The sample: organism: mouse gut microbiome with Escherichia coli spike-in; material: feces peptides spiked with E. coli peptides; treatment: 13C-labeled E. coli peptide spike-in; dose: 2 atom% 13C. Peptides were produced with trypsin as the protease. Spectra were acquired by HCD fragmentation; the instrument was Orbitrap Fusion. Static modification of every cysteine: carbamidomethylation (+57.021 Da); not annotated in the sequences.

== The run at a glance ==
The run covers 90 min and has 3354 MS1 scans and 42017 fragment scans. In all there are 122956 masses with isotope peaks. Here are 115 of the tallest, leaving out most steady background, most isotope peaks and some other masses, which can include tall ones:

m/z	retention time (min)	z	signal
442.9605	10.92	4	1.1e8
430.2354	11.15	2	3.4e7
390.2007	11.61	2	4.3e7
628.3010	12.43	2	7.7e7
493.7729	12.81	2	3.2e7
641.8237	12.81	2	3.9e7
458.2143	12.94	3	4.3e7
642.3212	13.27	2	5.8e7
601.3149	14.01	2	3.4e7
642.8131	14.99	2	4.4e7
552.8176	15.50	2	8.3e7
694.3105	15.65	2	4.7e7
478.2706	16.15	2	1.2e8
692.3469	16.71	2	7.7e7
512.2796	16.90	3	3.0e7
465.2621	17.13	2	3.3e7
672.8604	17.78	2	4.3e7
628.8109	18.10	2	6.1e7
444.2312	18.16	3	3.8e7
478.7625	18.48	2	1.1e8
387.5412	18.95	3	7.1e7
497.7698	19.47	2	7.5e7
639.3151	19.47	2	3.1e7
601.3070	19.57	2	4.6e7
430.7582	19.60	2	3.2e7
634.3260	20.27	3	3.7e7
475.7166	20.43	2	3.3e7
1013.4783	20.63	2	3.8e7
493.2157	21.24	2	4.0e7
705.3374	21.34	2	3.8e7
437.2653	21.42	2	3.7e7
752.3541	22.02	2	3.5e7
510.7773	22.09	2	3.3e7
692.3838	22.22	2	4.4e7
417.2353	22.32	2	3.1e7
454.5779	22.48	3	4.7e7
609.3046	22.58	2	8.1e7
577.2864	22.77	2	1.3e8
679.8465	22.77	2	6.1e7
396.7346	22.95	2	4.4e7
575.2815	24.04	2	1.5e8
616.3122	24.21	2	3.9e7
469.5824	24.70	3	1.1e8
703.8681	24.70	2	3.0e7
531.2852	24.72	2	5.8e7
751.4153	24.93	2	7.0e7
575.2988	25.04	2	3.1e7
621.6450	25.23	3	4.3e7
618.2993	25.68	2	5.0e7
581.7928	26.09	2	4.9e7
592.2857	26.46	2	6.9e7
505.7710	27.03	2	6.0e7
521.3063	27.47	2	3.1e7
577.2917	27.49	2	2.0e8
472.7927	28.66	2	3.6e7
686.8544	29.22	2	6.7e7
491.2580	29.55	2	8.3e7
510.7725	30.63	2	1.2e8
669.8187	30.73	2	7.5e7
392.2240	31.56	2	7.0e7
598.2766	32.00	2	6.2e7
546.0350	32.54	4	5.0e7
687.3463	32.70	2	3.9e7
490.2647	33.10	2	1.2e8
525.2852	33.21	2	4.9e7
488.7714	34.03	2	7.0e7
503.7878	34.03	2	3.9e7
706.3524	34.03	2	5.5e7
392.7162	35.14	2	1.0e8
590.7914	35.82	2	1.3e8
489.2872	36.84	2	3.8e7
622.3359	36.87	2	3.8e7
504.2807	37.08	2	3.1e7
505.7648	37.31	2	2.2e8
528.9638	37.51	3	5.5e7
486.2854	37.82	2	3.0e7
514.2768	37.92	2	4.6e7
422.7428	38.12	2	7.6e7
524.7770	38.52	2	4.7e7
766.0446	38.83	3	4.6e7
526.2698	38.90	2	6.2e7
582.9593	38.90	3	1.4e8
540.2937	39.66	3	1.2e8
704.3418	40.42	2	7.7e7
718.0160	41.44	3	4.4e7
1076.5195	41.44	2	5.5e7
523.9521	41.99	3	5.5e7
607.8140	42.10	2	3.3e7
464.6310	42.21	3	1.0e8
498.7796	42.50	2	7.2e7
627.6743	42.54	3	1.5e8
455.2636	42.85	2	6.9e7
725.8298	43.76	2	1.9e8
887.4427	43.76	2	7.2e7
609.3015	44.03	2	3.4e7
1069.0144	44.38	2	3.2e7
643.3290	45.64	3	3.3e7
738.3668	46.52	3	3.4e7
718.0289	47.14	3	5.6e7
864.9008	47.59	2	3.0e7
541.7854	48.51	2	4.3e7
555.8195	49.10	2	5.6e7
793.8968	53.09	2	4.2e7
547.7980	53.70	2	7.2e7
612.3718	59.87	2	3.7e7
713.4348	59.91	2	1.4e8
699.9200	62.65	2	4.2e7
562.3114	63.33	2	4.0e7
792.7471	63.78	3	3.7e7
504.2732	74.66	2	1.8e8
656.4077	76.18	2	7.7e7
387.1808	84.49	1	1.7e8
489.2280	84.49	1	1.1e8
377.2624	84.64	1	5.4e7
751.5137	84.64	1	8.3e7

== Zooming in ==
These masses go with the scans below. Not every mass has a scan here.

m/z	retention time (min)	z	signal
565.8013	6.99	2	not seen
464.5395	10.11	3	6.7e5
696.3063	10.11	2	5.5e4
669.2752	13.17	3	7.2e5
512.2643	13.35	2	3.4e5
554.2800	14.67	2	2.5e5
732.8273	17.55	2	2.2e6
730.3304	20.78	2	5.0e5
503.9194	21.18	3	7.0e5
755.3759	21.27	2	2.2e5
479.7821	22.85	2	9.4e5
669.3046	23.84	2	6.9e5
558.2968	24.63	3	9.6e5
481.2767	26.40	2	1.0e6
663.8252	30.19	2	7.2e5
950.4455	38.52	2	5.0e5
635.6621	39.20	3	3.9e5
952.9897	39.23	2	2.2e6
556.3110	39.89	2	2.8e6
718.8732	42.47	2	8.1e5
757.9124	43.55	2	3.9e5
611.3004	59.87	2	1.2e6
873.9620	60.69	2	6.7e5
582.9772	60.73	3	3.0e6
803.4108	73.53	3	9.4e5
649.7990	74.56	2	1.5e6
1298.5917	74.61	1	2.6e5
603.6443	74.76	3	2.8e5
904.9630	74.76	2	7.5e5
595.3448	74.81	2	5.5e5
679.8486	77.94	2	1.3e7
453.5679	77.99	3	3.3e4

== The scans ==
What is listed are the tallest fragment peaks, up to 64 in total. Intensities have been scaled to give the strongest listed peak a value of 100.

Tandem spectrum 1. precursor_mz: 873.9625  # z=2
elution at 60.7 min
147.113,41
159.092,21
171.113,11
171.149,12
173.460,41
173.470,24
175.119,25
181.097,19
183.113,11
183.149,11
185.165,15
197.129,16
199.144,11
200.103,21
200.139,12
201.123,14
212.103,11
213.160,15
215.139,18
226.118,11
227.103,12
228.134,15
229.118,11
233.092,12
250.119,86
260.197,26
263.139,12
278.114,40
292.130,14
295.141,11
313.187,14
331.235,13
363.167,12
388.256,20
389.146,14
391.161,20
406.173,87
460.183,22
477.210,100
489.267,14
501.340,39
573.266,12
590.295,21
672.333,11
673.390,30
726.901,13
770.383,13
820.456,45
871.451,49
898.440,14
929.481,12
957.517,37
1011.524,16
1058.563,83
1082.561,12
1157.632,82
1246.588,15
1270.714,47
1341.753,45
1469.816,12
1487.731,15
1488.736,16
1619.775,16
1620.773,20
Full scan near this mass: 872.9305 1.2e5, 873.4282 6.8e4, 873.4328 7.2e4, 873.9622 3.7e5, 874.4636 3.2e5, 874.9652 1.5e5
What each peak is: 147.113 (y(1) +K), 260.197 (y(2) +L), 331.235 (y(3) +A), 388.256 (y(4) +G), 501.340 (y(5) +L), 673.390 (y(7) +GD), 820.456 (y(8) +F), 957.517 (y(9) +H), 1058.563 (y(10) +T), 1157.632 (y(11) +V), 1270.714 (y(12) +I), 1341.753 (y(13) +A), 1469.816 (y(14) +Q), 278.114 (b(2) +NY), 406.173 (b(3) +Q), 477.210 (b(4) +A), 590.295 (b(5) +I), 1246.588 (b(11)), 1487.731 (b(14) +LGA), 726.901 (y(14)-NH3++), 389.146 (b(3)-NH3), 460.183 (b(4)-NH3), 573.266 (b(5)-NH3), 672.333 (b(6)-NH3), 250.119 (a(2)), 171.113 (internal LG), 183.113 (internal VT-H2O), 185.165 (internal IV-CO), 200.103 (internal QA), 201.123 (internal VT), 213.160 (internal IV), 229.118 (internal DL), 292.130 (internal YQ), 313.187 (internal QAI), 363.167 (internal YQA), 1488.736 (b(14) 13C)
Peptide call: NYQAIVTHFGDLGALK (prob. 0.99)

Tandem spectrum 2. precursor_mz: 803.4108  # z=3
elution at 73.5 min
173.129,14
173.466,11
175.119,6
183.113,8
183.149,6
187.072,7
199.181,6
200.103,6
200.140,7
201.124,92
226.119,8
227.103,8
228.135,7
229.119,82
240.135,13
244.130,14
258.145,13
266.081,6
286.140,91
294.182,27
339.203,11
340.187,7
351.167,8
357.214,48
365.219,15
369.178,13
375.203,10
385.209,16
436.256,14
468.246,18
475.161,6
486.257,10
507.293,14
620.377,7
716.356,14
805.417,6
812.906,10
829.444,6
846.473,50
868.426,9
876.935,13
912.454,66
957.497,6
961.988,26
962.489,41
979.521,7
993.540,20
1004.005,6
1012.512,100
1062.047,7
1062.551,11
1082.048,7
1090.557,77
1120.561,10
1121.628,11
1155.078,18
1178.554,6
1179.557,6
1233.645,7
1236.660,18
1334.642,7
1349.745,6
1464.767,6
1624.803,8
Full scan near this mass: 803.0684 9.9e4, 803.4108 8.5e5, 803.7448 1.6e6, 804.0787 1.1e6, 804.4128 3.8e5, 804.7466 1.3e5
What each peak is: 294.182 (y(2) +FK), 365.219 (y(3) +A), 183.113 (y(3)++), 436.256 (y(4) +A), 507.293 (y(5) +A), 620.377 (y(6) +I), 846.473 (y(8) +PE), 993.540 (y(9) +F), 1121.628 (y(10) +K), 1236.660 (y(11) +D), 1349.745 (y(12) +I), 1464.767 (y(13) +D), 1624.803 (y(14) +C), 812.906 (y(14)++), 876.935 (y(15)++ +Q), 912.454 (y(16)++ +A), 961.988 (y(17)++ +V), 1012.512 (y(18)++ +T), 1062.047 (y(19)++ +V), 1090.557 (y(20)++ +G), 1155.078 (y(21)++ +E), 229.119 (b(2) +VE), 286.140 (b(3) +G), 385.209 (b(4) +V), 486.257 (b(5) +T), 829.444 (y(8)-NH3), 868.426 (y(15)-NH3++), 1004.005 (y(18)-NH3++), 1082.048 (y(20)-NH3++), 468.246 (b(5)-H2O), 201.124 (a(2)), 258.145 (a(3)), 357.214 (a(4)), 187.072 (internal EG), 200.103 (internal AQ), 227.103 (internal PE), 244.130 (internal DK), 340.187 (internal PEI), 475.161 (internal AQCD), 962.489 (y(17)++ 13C), 1062.551 (y(19)++ 13C)
Peptide call: VEGVTVAQCDIDKFPEIAAAFK (prob. 0.99)

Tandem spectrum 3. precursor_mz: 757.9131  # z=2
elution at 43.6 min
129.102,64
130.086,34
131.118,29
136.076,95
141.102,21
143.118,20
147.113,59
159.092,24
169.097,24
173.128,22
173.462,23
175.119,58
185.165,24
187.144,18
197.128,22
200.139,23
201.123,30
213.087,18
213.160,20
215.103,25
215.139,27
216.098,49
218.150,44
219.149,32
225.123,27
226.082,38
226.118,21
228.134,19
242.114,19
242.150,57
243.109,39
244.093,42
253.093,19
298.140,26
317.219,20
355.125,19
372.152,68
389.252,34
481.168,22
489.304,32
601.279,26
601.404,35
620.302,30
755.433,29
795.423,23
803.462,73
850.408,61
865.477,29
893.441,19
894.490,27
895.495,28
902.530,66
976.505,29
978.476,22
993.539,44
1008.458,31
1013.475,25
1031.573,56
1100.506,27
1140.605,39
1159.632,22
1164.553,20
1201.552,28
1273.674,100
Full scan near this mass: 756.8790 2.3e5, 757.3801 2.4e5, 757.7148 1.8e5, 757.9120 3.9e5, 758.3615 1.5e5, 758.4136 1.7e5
What each peak is: 175.119 (y(1) +R), 389.252 (y(3) +LT), 601.404 (y(5) +LV), 803.462 (y(7) +SD), 902.530 (y(8) +V), 1031.573 (y(9) +E), 1159.632 (y(10) +Q), 1273.674 (y(11) +N), 242.150 (b(2) +LQ), 225.123 (b(2)-NH3), 372.152 (internal NQE)
Peptide call: LQNQEVSDLVLTR (prob. 0.99)

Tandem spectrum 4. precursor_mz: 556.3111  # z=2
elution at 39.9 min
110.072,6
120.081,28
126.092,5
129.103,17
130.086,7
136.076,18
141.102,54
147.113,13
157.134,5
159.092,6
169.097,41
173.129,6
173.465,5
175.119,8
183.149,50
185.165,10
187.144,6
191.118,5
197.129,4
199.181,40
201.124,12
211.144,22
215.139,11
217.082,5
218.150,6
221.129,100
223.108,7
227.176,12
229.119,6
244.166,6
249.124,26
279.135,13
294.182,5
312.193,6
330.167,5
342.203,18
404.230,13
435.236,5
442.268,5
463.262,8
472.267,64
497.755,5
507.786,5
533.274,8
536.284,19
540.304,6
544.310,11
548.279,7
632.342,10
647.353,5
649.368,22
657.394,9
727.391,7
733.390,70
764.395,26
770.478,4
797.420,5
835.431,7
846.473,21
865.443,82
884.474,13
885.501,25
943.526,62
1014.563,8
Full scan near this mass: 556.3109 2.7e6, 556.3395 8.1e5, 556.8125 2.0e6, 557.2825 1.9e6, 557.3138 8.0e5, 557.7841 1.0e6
What each peak is: 147.113 (y(1) +K), 218.150 (y(2) +A), 404.230 (y(3) +W), 533.274 (y(4) +E), 632.342 (y(5) +V), 733.390 (y(6) +T), 846.473 (y(7) +I), 943.526 (y(8) +P), 472.267 (y(8)++), 1014.563 (y(9) +A), 507.786 (y(9)++), 169.097 (b(2) +PA), 129.103 (y(1)-H2O), 130.086 (y(1)-NH3), 201.124 (y(2)-NH3), 463.262 (y(8)-H2O++), 141.102 (a(2)), 294.182 (internal PIT-H2O), 312.193 (internal PIT), 330.167 (internal TVE), 540.304 (internal PITVE), 159.092 (immonium W)
Peptide call: PAPITVEWAK (prob. 0.99)

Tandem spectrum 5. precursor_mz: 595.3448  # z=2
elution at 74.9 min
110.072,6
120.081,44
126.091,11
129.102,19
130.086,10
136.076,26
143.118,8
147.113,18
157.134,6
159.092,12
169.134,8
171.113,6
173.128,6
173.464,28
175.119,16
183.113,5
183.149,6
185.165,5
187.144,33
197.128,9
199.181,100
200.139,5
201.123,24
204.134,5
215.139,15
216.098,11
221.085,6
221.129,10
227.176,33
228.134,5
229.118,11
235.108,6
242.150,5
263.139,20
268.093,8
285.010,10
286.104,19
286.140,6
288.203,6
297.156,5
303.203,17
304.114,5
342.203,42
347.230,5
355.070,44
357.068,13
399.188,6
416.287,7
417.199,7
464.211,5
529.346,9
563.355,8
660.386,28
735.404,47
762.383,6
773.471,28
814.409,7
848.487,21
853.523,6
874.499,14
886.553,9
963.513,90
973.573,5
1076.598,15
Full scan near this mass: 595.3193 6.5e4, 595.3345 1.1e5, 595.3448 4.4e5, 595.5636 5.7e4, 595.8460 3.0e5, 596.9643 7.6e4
What each peak is: 147.113 (y(1) +K), 416.287 (y(4) +VGI), 563.355 (y(5) +F), 735.404 (y(7) +GD), 848.487 (y(8) +I), 963.513 (y(9) +D), 1076.598 (y(10) +L), 227.176 (b(2) +LL), 342.203 (b(3) +D), 129.102 (y(1)-H2O), 130.086 (y(1)-NH3), 199.181 (a(2)), 143.118 (internal IG-CO), 171.113 (internal IG), 201.123 (internal LD-CO), 229.118 (internal LD), 286.140 (internal DIG), 120.081 (immonium F)
Peptide call: LLDIGDFVGIK (prob. 0.99)

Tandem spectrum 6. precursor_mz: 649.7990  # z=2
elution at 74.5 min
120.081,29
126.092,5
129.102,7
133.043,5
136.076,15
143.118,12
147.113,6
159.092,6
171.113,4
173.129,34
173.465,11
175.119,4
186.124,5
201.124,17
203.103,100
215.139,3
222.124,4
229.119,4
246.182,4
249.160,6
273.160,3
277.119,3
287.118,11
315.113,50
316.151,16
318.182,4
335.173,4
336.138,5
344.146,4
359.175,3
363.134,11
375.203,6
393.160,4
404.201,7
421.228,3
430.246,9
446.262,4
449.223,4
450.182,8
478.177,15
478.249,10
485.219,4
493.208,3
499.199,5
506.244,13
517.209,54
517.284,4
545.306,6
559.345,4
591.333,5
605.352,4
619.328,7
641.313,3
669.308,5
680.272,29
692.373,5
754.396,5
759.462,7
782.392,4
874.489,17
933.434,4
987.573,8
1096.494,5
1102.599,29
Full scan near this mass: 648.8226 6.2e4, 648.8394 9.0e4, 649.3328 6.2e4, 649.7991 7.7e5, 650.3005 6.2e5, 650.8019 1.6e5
What each peak is: 203.103 (y(2) +PS), 363.134 (y(3) +C), 517.209 (y(5) +PG), 680.272 (y(6) +Y), 171.113 (b(2) +GI), 318.182 (b(3) +F), 375.203 (b(4) +G), 506.244 (b(5) +M), 619.328 (b(6) +I), 782.392 (b(7) +Y), 1096.494 (b(10) +PGC), 499.199 (y(5)-H2O), 143.118 (a(2)), 478.249 (a(5)), 591.333 (a(6)), 754.396 (a(7)), 315.113 (internal PGC), 336.138 (internal FGM), 449.223 (internal IFGM), 478.177 (internal YPGC), 120.081 (immonium F), 133.043 (immonium C(cam)), 136.076 (immonium Y)
Peptide call: GIFGMIYPGCPS (prob. 0.99)

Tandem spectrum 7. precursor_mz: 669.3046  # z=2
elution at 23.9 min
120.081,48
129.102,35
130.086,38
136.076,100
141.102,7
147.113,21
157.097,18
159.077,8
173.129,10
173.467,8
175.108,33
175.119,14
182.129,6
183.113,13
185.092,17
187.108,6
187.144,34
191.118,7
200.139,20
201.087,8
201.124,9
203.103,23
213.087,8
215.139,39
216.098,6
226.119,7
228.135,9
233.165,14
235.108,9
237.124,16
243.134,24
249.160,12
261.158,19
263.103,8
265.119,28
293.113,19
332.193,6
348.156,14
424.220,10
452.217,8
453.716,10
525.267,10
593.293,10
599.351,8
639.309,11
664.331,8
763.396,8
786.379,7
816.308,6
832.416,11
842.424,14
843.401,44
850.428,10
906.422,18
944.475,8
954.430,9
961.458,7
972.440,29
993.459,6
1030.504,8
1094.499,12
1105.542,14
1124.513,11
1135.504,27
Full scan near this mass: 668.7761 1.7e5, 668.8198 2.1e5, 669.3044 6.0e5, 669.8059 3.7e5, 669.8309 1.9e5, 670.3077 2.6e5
What each peak is: 147.113 (y(1) +K), 261.158 (y(2) +N), 424.220 (y(3) +Y), 525.267 (y(4) +T), 639.309 (y(5) +N), 786.379 (y(6) +F), 843.401 (y(7) +G), 972.440 (y(8) +E), 1135.504 (y(9) +Y), 203.103 (b(2) +TT), 129.102 (y(1)-H2O), 130.086 (y(1)-NH3), 954.430 (y(8)-H2O), 185.092 (b(2)-H2O), 348.156 (b(3)-H2O), 175.108 (a(2)), 216.098 (internal NT), 237.124 (internal TY-CO), 265.119 (internal TY), 293.113 (internal YE), 120.081 (immonium F), 136.076 (immonium Y)
Peptide call: TTYEGFNTYNK (prob. 0.99)

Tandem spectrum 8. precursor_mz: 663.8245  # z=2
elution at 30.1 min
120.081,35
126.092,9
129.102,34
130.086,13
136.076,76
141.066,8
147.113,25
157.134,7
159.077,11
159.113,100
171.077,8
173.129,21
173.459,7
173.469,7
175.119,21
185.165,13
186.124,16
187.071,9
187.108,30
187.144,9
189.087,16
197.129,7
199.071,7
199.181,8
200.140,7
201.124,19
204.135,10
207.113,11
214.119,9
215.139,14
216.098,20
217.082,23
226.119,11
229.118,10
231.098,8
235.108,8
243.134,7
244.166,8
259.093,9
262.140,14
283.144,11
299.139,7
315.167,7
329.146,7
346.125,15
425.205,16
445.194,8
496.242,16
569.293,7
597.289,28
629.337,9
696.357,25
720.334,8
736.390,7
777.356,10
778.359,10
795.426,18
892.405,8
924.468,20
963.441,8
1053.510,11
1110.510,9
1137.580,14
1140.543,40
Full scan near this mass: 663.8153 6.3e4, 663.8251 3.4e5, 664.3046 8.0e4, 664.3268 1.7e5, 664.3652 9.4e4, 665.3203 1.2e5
What each peak is: 147.113 (y(1) +K), 262.140 (y(2) +D), 425.205 (y(3) +Y), 496.242 (y(4) +A), 696.357 (y(6) +IS), 795.426 (y(7) +V), 924.468 (y(8) +E), 1053.510 (y(9) +E), 1140.543 (y(10) +S), 187.108 (b(2) +SV), 129.102 (y(1)-H2O), 130.086 (y(1)-NH3), 159.113 (a(2)), 141.066 (internal SA-H2O), 159.077 (internal SA), 173.129 (internal IS-CO), 189.087 (internal SE-CO), 199.071 (internal SE-H2O), 201.124 (internal IS), 207.113 (internal AY-CO), 217.082 (internal SE), 229.118 (internal EV), 231.098 (internal EE-CO), 235.108 (internal AY), 259.093 (internal EE), 346.125 (internal SEE), 445.194 (internal VSEE), 136.076 (immonium Y)
Peptide call: SVSEEVISAYDK (prob. 0.99)

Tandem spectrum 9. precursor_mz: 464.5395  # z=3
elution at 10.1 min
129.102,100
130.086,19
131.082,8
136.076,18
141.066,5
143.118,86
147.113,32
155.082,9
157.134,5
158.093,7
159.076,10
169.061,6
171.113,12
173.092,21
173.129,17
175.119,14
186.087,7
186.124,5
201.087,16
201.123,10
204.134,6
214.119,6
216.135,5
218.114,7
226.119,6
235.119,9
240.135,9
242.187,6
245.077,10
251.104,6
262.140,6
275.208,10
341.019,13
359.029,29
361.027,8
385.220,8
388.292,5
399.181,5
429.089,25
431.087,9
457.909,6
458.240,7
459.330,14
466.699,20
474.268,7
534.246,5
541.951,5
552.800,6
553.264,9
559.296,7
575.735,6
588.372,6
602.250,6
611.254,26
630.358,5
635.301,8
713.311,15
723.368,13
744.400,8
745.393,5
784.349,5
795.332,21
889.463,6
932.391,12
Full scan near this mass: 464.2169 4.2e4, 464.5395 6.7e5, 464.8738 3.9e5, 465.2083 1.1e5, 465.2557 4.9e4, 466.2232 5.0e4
What each peak is: 147.113 (y(1) +K), 262.140 (y(2) +D), 635.301 (y(6)), 795.332 (y(7) +C), 932.391 (y(8) +H), 466.699 (y(8)++), 575.735 (y(10)++ +SM), 611.254 (y(11)++ +A), 171.113 (b(2) +GI), 129.102 (y(1)-H2O), 130.086 (y(1)-NH3), 173.092 (y(3)-H2O++), 602.250 (y(11)-H2O++), 143.118 (a(2))
Peptide call: GIASMHCSANTDK (prob. 0.99)

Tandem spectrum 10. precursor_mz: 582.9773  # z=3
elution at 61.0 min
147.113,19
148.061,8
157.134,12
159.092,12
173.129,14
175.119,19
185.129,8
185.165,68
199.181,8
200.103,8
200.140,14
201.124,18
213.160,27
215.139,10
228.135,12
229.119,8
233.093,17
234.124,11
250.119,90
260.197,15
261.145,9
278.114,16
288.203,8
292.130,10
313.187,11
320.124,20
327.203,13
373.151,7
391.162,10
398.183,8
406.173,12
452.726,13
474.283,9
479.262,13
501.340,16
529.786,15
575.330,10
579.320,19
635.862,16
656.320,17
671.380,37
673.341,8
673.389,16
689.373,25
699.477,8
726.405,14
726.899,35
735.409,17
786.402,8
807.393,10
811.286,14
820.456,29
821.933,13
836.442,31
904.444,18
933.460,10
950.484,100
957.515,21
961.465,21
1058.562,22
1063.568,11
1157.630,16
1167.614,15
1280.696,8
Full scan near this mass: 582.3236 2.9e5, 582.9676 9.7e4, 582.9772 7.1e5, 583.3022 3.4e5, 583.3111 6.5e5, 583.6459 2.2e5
Same neutral mass as scan 1, in a different charge state and at about the same time. Recurring here: that scan's y(1), y(2), y(5), y(7), y(8), y(9), y(10) and y(11).
What each peak is: 147.113 (y(1) +K), 260.197 (y(2) +L), 501.340 (y(5) +LGA), 673.389 (y(7) +GD), 820.456 (y(8) +F), 957.515 (y(9) +H), 479.262 (y(9)++), 1058.562 (y(10) +T), 529.786 (y(10)++), 1157.630 (y(11) +V), 579.320 (y(11)++), 635.862 (y(12)++ +I), 671.380 (y(13)++ +A), 735.409 (y(14)++ +Q), 278.114 (b(2) +NY), 406.173 (b(3) +Q), 726.405 (y(14)-H2O++), 726.899 (y(14)-NH3++), 250.119 (a(2)), 157.134 (internal AI-CO), 173.129 (internal VT-CO), 185.129 (internal AI), 185.165 (internal IV-CO), 200.103 (internal QA), 201.124 (internal VT), 213.160 (internal IV), 229.119 (internal DL), 292.130 (internal YQ), 313.187 (internal QAI), 320.124 (internal FGD)
Peptide call: NYQAIVTHFGDLGALK (prob. 0.99)

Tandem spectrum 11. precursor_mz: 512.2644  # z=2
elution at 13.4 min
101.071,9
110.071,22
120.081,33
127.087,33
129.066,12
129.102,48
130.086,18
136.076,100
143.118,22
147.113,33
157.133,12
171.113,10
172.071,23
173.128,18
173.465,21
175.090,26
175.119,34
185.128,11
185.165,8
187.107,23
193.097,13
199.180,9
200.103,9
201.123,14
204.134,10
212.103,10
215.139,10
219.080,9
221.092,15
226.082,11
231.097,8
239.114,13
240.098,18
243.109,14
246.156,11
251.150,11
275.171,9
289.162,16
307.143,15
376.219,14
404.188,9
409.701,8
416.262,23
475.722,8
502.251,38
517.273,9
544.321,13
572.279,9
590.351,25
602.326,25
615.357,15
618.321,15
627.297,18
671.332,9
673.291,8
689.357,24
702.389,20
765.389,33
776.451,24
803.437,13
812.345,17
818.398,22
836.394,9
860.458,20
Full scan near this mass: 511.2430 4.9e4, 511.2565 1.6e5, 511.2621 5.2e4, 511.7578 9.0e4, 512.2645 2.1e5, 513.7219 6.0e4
What each peak is: 175.119 (y(1) +R), 246.156 (y(2) +A), 544.321 (y(5) +NAL), 615.357 (y(6) +A), 702.389 (y(7) +S), 803.437 (y(8) +T), 860.458 (y(9) +G), 221.092 (b(2) +YG), 193.097 (a(2)), 136.076 (immonium Y)
Peptide call: YGTSANALAR (prob. 0.99)

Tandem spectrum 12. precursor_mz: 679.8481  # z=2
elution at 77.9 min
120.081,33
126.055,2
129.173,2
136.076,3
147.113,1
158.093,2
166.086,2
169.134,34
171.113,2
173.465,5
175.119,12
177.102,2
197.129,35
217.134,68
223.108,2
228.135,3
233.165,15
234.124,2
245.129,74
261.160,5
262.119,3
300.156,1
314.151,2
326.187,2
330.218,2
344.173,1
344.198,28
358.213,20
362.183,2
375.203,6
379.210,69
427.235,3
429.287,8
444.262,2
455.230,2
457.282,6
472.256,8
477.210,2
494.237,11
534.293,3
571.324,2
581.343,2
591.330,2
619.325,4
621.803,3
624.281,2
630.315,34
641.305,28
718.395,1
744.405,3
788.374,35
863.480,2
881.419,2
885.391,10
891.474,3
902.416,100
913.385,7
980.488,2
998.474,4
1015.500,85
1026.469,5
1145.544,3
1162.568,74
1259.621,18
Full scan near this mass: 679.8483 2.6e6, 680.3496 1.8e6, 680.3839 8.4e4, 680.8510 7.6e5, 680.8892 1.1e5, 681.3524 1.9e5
What each peak is: 175.119 (y(1) +R), 379.210 (y(3) +GF), 494.237 (y(4) +D), 641.305 (y(5) +F), 788.374 (y(6) +F), 902.416 (y(7) +N), 1015.500 (y(8) +I), 1162.568 (y(9) +F), 1259.621 (y(10) +P), 630.315 (y(10)++), 197.129 (b(2) +VP), 344.198 (b(3) +F), 457.282 (b(4) +I), 571.324 (b(5) +N), 718.395 (b(6) +F), 980.488 (b(8) +FD), 158.093 (y(1)-NH3), 362.183 (y(3)-NH3), 477.210 (y(4)-NH3), 624.281 (y(5)-NH3), 885.391 (y(7)-NH3), 998.474 (y(8)-NH3), 1145.544 (y(9)-NH3), 621.803 (y(10)-NH3++), 326.187 (b(3)-H2O), 169.134 (a(2)), 429.287 (a(4)), 217.134 (internal PF-CO), 228.135 (internal IN), 233.165 (internal FI-CO), 234.124 (internal NF-CO), 245.129 (internal PF), 261.160 (internal FI), 262.119 (internal NF), 358.213 (internal PFI), 375.203 (internal FIN), 472.256 (internal PFIN), 619.325 (internal PFINF), 120.081 (immonium F)
Peptide call: VPFINFFDGFR (prob. 0.99)

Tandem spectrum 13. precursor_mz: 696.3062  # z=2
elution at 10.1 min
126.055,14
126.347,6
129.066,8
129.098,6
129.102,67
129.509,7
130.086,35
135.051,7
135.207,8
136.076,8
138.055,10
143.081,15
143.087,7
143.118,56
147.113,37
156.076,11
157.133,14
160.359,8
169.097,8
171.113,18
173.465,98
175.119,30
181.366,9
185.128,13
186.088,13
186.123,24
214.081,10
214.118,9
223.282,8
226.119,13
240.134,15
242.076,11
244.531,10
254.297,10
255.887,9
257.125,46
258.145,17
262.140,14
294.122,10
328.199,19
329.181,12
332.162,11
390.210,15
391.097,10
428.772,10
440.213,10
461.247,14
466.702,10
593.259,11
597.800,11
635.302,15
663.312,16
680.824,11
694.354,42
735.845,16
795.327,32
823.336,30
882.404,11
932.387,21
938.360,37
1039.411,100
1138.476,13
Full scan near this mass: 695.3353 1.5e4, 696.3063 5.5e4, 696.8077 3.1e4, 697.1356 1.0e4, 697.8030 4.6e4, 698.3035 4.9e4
The same neutral mass as scan 9, at another charge and at about the same time. The peaks in common include that scan's b(2), y(1), y(2), y(6), y(7), y(8) and y(8)++.
What each peak is: 147.113 (y(1) +K), 262.140 (y(2) +D), 635.302 (y(6)), 795.327 (y(7) +C), 932.387 (y(8) +H), 466.702 (y(8)++), 171.113 (b(2) +GI), 329.181 (b(4) +AS), 129.102 (y(1)-H2O), 130.086 (y(1)-NH3), 143.118 (a(2))
Peptide call: GIASMHCSANTDK (prob. 0.85) / GISAMHCSANTDK (prob. 0.10)

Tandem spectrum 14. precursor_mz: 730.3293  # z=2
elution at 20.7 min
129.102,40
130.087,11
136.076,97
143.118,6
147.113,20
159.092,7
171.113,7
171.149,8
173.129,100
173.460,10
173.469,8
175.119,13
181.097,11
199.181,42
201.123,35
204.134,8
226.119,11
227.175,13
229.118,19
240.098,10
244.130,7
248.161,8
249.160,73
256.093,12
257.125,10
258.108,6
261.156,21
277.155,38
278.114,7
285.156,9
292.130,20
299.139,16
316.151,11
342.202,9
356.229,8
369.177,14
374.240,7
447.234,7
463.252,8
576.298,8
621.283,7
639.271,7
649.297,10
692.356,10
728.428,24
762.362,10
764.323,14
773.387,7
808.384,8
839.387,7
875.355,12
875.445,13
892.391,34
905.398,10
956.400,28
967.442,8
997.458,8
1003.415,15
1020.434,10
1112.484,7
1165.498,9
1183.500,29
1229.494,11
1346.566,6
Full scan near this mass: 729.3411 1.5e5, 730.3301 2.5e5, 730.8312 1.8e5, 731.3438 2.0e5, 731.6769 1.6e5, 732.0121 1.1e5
What each peak is: 147.113 (y(1) +K), 261.156 (y(2) +N), 374.240 (y(3) +L), 649.297 (y(5) +CD), 764.323 (y(6) +D), 892.391 (y(7) +Q), 1020.434 (y(8) +Q), 1183.500 (y(9) +Y), 1346.566 (y(10) +Y), 277.155 (b(2) +IY), 129.102 (y(1)-H2O), 130.087 (y(1)-NH3), 244.130 (y(2)-NH3), 356.229 (y(3)-H2O), 316.151 (y(5)-H2O++), 875.355 (y(7)-NH3), 1003.415 (y(8)-NH3), 1165.498 (y(9)-H2O), 249.160 (a(2)), 136.076 (immonium Y)
Peptide call: IYYQQDCDLNK (prob. 0.99)

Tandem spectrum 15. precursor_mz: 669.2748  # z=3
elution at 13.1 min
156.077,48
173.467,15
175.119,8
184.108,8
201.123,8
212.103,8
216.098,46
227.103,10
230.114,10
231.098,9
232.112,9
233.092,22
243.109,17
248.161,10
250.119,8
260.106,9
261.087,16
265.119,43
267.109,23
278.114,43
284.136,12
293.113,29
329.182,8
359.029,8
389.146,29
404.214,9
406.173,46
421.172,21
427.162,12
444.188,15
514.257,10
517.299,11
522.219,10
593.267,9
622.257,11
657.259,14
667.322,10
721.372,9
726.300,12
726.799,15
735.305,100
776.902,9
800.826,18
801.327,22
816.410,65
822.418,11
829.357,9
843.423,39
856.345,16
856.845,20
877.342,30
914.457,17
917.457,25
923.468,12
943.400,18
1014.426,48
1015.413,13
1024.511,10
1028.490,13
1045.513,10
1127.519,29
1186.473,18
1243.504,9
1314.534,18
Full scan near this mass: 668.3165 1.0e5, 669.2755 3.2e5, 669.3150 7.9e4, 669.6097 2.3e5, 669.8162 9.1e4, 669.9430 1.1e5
What each peak is: 156.077 (y(1) +H), 284.136 (y(2) +Q), 657.259 (y(6)), 877.342 (y(8) +GY), 1243.504 (y(11) +TQH), 622.257 (y(11)++), 735.305 (y(13)++ +PE), 800.826 (y(14)++ +M), 278.114 (b(2) +YN), 406.173 (b(3) +Q), 267.109 (y(2)-NH3), 726.300 (y(13)-H2O++), 726.799 (y(13)-NH3++), 856.345 (y(15)-NH3++), 260.106 (b(2)-H2O), 261.087 (b(2)-NH3), 389.146 (b(3)-NH3), 250.119 (a(2)), 593.267 (internal PETQH), 801.327 (y(14)++ 13C), 856.845 (y(15)-NH3++ 13C)
Peptide call: YNQMPETQHGYGNSDQH (prob. 0.99)

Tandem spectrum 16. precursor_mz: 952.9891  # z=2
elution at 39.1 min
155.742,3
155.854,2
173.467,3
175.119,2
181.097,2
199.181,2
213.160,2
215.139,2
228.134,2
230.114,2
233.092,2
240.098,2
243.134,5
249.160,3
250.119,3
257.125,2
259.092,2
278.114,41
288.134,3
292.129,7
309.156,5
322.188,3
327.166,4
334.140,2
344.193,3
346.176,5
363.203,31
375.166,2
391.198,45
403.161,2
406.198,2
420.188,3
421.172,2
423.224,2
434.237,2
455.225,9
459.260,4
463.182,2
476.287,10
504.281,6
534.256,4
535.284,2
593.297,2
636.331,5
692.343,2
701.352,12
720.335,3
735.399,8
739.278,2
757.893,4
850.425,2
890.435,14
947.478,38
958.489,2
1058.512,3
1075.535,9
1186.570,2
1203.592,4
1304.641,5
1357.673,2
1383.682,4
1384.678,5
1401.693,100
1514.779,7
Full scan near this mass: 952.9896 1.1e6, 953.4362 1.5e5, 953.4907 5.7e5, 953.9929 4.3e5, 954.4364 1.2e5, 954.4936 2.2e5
What each peak is: 175.119 (y(1) +R), 434.237 (y(4) +TAS), 535.284 (y(5) +T), 636.331 (y(6) +T), 735.399 (y(7) +V), 850.425 (y(8) +D), 947.478 (y(9) +P), 1075.535 (y(10) +Q), 1203.592 (y(11) +Q), 1304.641 (y(12) +T), 1401.693 (y(13) +P), 701.352 (y(13)++), 1514.779 (y(14) +I), 757.893 (y(14)++), 278.114 (b(3) +GGY), 391.198 (b(4) +I), 504.281 (b(5) +I), 958.489 (b(9)), 1058.512 (y(10)-NH3), 1186.570 (y(11)-NH3), 593.297 (y(11)-H2O++), 1383.682 (y(13)-H2O), 1384.678 (y(13)-NH3), 692.343 (y(13)-H2O++), 250.119 (a(3)), 363.203 (a(4)), 476.287 (a(5)), 230.114 (internal TQ), 257.125 (internal QQ), 309.156 (internal PTQ-H2O), 327.166 (internal PTQ), 455.225 (internal PTQQ)
Peptide call: GGYIIPTQQPDVTTTASR (prob. 0.98)

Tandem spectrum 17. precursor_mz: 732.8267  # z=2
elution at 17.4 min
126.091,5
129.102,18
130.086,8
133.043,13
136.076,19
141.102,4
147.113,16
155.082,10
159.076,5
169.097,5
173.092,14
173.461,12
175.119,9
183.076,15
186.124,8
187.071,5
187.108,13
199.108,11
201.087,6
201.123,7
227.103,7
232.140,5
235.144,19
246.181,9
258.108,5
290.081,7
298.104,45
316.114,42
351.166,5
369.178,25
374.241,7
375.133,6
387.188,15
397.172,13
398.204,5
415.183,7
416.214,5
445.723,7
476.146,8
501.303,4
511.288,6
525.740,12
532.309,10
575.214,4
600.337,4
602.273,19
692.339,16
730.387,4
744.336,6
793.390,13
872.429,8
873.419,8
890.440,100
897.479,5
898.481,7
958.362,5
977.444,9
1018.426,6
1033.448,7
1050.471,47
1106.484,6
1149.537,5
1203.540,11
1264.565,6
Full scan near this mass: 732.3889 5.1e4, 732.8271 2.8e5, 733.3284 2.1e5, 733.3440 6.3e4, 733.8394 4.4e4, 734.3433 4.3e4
What each peak is: 147.113 (y(1) +K), 374.241 (y(3) +NL), 532.309 (y(5) +GT), 692.339 (y(6) +C), 793.390 (y(7) +T), 890.440 (y(8) +P), 445.723 (y(8)++), 1050.471 (y(9) +C), 525.740 (y(9)++), 1149.537 (y(10) +V), 1264.565 (y(11) +D), 201.087 (b(2) +EA), 316.114 (b(3) +D), 415.183 (b(4) +V), 575.214 (b(5) +C), 129.102 (y(1)-H2O), 130.086 (y(1)-NH3), 872.429 (y(8)-H2O), 873.419 (y(8)-NH3), 1033.448 (y(9)-NH3), 183.076 (b(2)-H2O), 298.104 (b(3)-H2O), 397.172 (b(4)-H2O), 173.092 (a(2)), 387.188 (a(4)), 159.076 (internal GT), 187.071 (internal AD), 199.108 (internal PT), 375.133 (internal DVC), 133.043 (immonium C(cam))
Peptide call: EADVCPTCGTNLK (prob. 0.99)

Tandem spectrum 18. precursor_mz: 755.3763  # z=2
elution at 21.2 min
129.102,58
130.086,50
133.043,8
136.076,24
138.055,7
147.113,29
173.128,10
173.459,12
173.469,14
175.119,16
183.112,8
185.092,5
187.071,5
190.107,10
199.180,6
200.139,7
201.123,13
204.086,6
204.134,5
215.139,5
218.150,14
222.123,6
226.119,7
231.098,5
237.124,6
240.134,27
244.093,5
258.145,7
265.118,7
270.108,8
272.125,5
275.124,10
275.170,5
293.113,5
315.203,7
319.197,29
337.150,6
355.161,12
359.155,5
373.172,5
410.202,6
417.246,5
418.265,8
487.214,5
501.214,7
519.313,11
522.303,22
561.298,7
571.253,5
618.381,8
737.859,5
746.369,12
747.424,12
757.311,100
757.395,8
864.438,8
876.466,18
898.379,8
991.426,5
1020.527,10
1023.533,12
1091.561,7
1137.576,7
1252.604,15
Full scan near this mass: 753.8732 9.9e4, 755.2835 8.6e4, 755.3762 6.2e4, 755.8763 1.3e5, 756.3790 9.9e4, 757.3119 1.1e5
What each peak is: 147.113 (y(1) +K), 218.150 (y(2) +A), 319.197 (y(3) +T), 418.265 (y(4) +V), 519.313 (y(5) +T), 618.381 (y(6) +V), 747.424 (y(7) +E), 876.466 (y(8) +E), 1023.533 (y(9) +F), 1137.576 (y(10) +N), 1252.604 (y(11) +D), 258.145 (b(2) +EK), 373.172 (b(3) +D), 487.214 (b(4) +N), 991.426 (b(8)), 129.102 (y(1)-H2O), 130.086 (y(1)-NH3), 200.139 (y(2)-H2O), 201.123 (y(2)-NH3), 240.134 (b(2)-H2O), 355.161 (b(3)-H2O), 746.369 (parent-H2O++)
Peptide call: EKDNFEEVTVTAK (prob. 0.99)

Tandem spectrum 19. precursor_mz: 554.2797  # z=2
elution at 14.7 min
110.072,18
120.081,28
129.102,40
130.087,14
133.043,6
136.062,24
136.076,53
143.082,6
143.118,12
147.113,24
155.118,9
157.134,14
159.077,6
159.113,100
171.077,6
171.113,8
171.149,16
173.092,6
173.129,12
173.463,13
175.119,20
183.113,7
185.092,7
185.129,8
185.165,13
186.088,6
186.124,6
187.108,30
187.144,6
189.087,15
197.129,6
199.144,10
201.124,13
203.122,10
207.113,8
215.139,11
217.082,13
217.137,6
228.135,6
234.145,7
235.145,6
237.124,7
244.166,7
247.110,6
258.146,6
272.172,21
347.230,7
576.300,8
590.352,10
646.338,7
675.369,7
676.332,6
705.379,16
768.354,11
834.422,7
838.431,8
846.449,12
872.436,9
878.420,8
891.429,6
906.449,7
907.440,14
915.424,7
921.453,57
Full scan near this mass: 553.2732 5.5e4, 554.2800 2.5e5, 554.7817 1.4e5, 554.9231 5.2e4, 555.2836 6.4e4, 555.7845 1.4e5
What each peak is: 147.113 (y(1) +K), 234.145 (y(2) +S), 347.230 (y(3) +L), 590.352 (y(6) +GSV), 705.379 (y(7) +D), 834.422 (y(8) +E), 921.453 (y(9) +S), 187.108 (b(2) +SV), 129.102 (y(1)-H2O), 130.087 (y(1)-NH3), 159.113 (a(2))
Peptide call: SVSEDGSVLSK (prob. 0.99)

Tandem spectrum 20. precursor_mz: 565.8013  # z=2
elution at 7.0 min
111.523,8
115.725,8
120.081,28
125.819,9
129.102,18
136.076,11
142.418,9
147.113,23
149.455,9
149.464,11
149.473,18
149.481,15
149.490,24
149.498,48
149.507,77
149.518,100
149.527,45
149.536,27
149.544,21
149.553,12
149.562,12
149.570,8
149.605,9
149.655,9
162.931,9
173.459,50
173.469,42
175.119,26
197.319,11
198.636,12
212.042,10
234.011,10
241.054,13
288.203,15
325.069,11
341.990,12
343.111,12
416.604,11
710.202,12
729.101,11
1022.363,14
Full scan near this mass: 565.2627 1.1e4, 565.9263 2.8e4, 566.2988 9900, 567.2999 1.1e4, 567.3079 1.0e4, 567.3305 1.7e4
What each peak is: none
Peptide call: not identified

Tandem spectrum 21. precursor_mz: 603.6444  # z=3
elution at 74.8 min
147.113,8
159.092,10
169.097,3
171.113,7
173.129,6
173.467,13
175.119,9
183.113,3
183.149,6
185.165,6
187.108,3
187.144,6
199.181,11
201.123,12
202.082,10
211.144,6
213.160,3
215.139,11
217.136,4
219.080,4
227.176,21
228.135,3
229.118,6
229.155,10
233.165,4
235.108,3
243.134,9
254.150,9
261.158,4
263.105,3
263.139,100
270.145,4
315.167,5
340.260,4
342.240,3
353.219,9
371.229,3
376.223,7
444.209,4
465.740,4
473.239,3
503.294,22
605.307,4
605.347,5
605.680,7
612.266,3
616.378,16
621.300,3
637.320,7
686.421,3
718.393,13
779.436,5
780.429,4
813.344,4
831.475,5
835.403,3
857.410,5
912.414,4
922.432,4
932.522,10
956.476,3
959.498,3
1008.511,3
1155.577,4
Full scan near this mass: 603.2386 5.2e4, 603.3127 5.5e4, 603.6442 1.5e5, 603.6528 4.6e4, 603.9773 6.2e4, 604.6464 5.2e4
What each peak is: 175.119 (y(1) +R), 503.294 (y(4) +TNL), 616.378 (y(5) +I), 779.436 (y(6) +Y), 1008.511 (y(8) +DN), 1155.577 (y(9) +F), 202.082 (b(2) +SN), 315.167 (b(3) +L), 444.209 (b(4) +E), 637.320 (b(6)-NH3)
Peptide call: SNLEPLFDNYITNLR (prob. 0.99)

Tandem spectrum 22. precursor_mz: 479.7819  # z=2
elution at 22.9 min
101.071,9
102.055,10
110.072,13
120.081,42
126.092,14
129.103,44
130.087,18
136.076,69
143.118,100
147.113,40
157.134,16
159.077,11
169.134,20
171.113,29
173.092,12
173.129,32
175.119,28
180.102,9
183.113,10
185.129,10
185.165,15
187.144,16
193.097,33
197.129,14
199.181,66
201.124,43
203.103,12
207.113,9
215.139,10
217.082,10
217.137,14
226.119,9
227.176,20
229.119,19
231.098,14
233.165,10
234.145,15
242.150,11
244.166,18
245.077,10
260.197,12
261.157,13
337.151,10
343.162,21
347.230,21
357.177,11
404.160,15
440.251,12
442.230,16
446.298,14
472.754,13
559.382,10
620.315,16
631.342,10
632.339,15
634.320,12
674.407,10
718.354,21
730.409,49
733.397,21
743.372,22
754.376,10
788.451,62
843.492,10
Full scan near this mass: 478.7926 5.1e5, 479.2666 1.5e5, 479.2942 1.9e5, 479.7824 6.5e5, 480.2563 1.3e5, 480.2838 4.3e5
What each peak is: 147.113 (y(1) +K), 234.145 (y(2) +S), 347.230 (y(3) +L), 446.298 (y(4) +V), 559.382 (y(5) +I), 674.407 (y(6) +D), 788.451 (y(7) +N), 171.113 (b(2) +AV), 129.103 (y(1)-H2O), 130.087 (y(1)-NH3), 215.139 (y(4)-NH3++), 143.118 (a(2)), 343.162 (internal NDI), 442.230 (internal VNDI)
Peptide call: AVNDIVLSK (prob. 0.99)

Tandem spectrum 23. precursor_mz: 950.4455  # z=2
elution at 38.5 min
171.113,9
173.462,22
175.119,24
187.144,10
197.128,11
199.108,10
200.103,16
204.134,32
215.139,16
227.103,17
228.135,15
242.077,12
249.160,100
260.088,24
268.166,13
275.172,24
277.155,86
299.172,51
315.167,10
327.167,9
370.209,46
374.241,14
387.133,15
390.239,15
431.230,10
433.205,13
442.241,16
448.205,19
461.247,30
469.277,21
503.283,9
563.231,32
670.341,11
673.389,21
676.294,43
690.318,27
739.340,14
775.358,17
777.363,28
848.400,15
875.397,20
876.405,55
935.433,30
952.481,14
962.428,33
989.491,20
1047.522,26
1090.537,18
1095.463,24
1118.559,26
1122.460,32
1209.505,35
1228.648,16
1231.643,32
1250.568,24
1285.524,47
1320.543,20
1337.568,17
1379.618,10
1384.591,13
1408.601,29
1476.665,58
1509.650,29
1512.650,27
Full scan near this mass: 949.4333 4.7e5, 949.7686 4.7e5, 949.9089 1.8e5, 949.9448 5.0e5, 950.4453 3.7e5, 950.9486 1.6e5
What each peak is: 204.134 (y(2) +GK), 448.205 (y(4) +ED), 563.231 (y(5) +D), 777.363 (y(7) +TI), 848.400 (y(8) +A), 935.433 (y(9) +S), 1095.463 (y(10) +C), 1209.505 (y(11) +N), 1337.568 (y(12) +Q), 1408.601 (y(13) +A), 1509.650 (y(14) +T), 277.155 (b(2) +YL), 390.239 (b(3) +L), 1320.543 (y(12)-NH3), 249.160 (a(2))
Peptide call: YLLTAQNCSATIDEDGK via the M+1 peak (prob. 0.98)

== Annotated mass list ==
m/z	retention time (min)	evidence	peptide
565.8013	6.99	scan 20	unassigned
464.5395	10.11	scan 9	GIASMHCSANTDK
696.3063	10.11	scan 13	GIASMHCSANTDK
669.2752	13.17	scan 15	YNQMPETQHGYGNSDQH
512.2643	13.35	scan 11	YGTSANALAR
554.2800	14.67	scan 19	SVSEDGSVLSK
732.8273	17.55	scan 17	EADVCPTCGTNLK
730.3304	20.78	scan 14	IYYQQDCDLNK
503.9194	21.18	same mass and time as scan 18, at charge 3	EKDNFEEVTVTAK
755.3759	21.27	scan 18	EKDNFEEVTVTAK
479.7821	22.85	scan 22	AVNDIVLSK
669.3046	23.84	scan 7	TTYEGFNTYNK
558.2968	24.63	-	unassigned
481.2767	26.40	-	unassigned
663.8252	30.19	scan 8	SVSEEVISAYDK
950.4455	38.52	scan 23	YLLTAQNCSATIDEDGK via the M+1 peak
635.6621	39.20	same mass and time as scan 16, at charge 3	GGYIIPTQQPDVTTTASR
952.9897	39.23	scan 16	GGYIIPTQQPDVTTTASR
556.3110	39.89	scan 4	PAPITVEWAK
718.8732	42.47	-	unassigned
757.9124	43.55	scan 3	LQNQEVSDLVLTR
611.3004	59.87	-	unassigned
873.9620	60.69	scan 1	NYQAIVTHFGDLGALK
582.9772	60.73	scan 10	NYQAIVTHFGDLGALK
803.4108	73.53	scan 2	VEGVTVAQCDIDKFPEIAAAFK
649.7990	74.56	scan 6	GIFGMIYPGCPS
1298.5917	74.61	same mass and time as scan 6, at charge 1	GIFGMIYPGCPS
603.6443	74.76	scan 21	SNLEPLFDNYITNLR
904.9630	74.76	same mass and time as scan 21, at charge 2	SNLEPLFDNYITNLR
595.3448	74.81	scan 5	LLDIGDFVGIK
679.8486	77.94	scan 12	VPFINFFDGFR
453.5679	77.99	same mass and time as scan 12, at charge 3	VPFINFFDGFR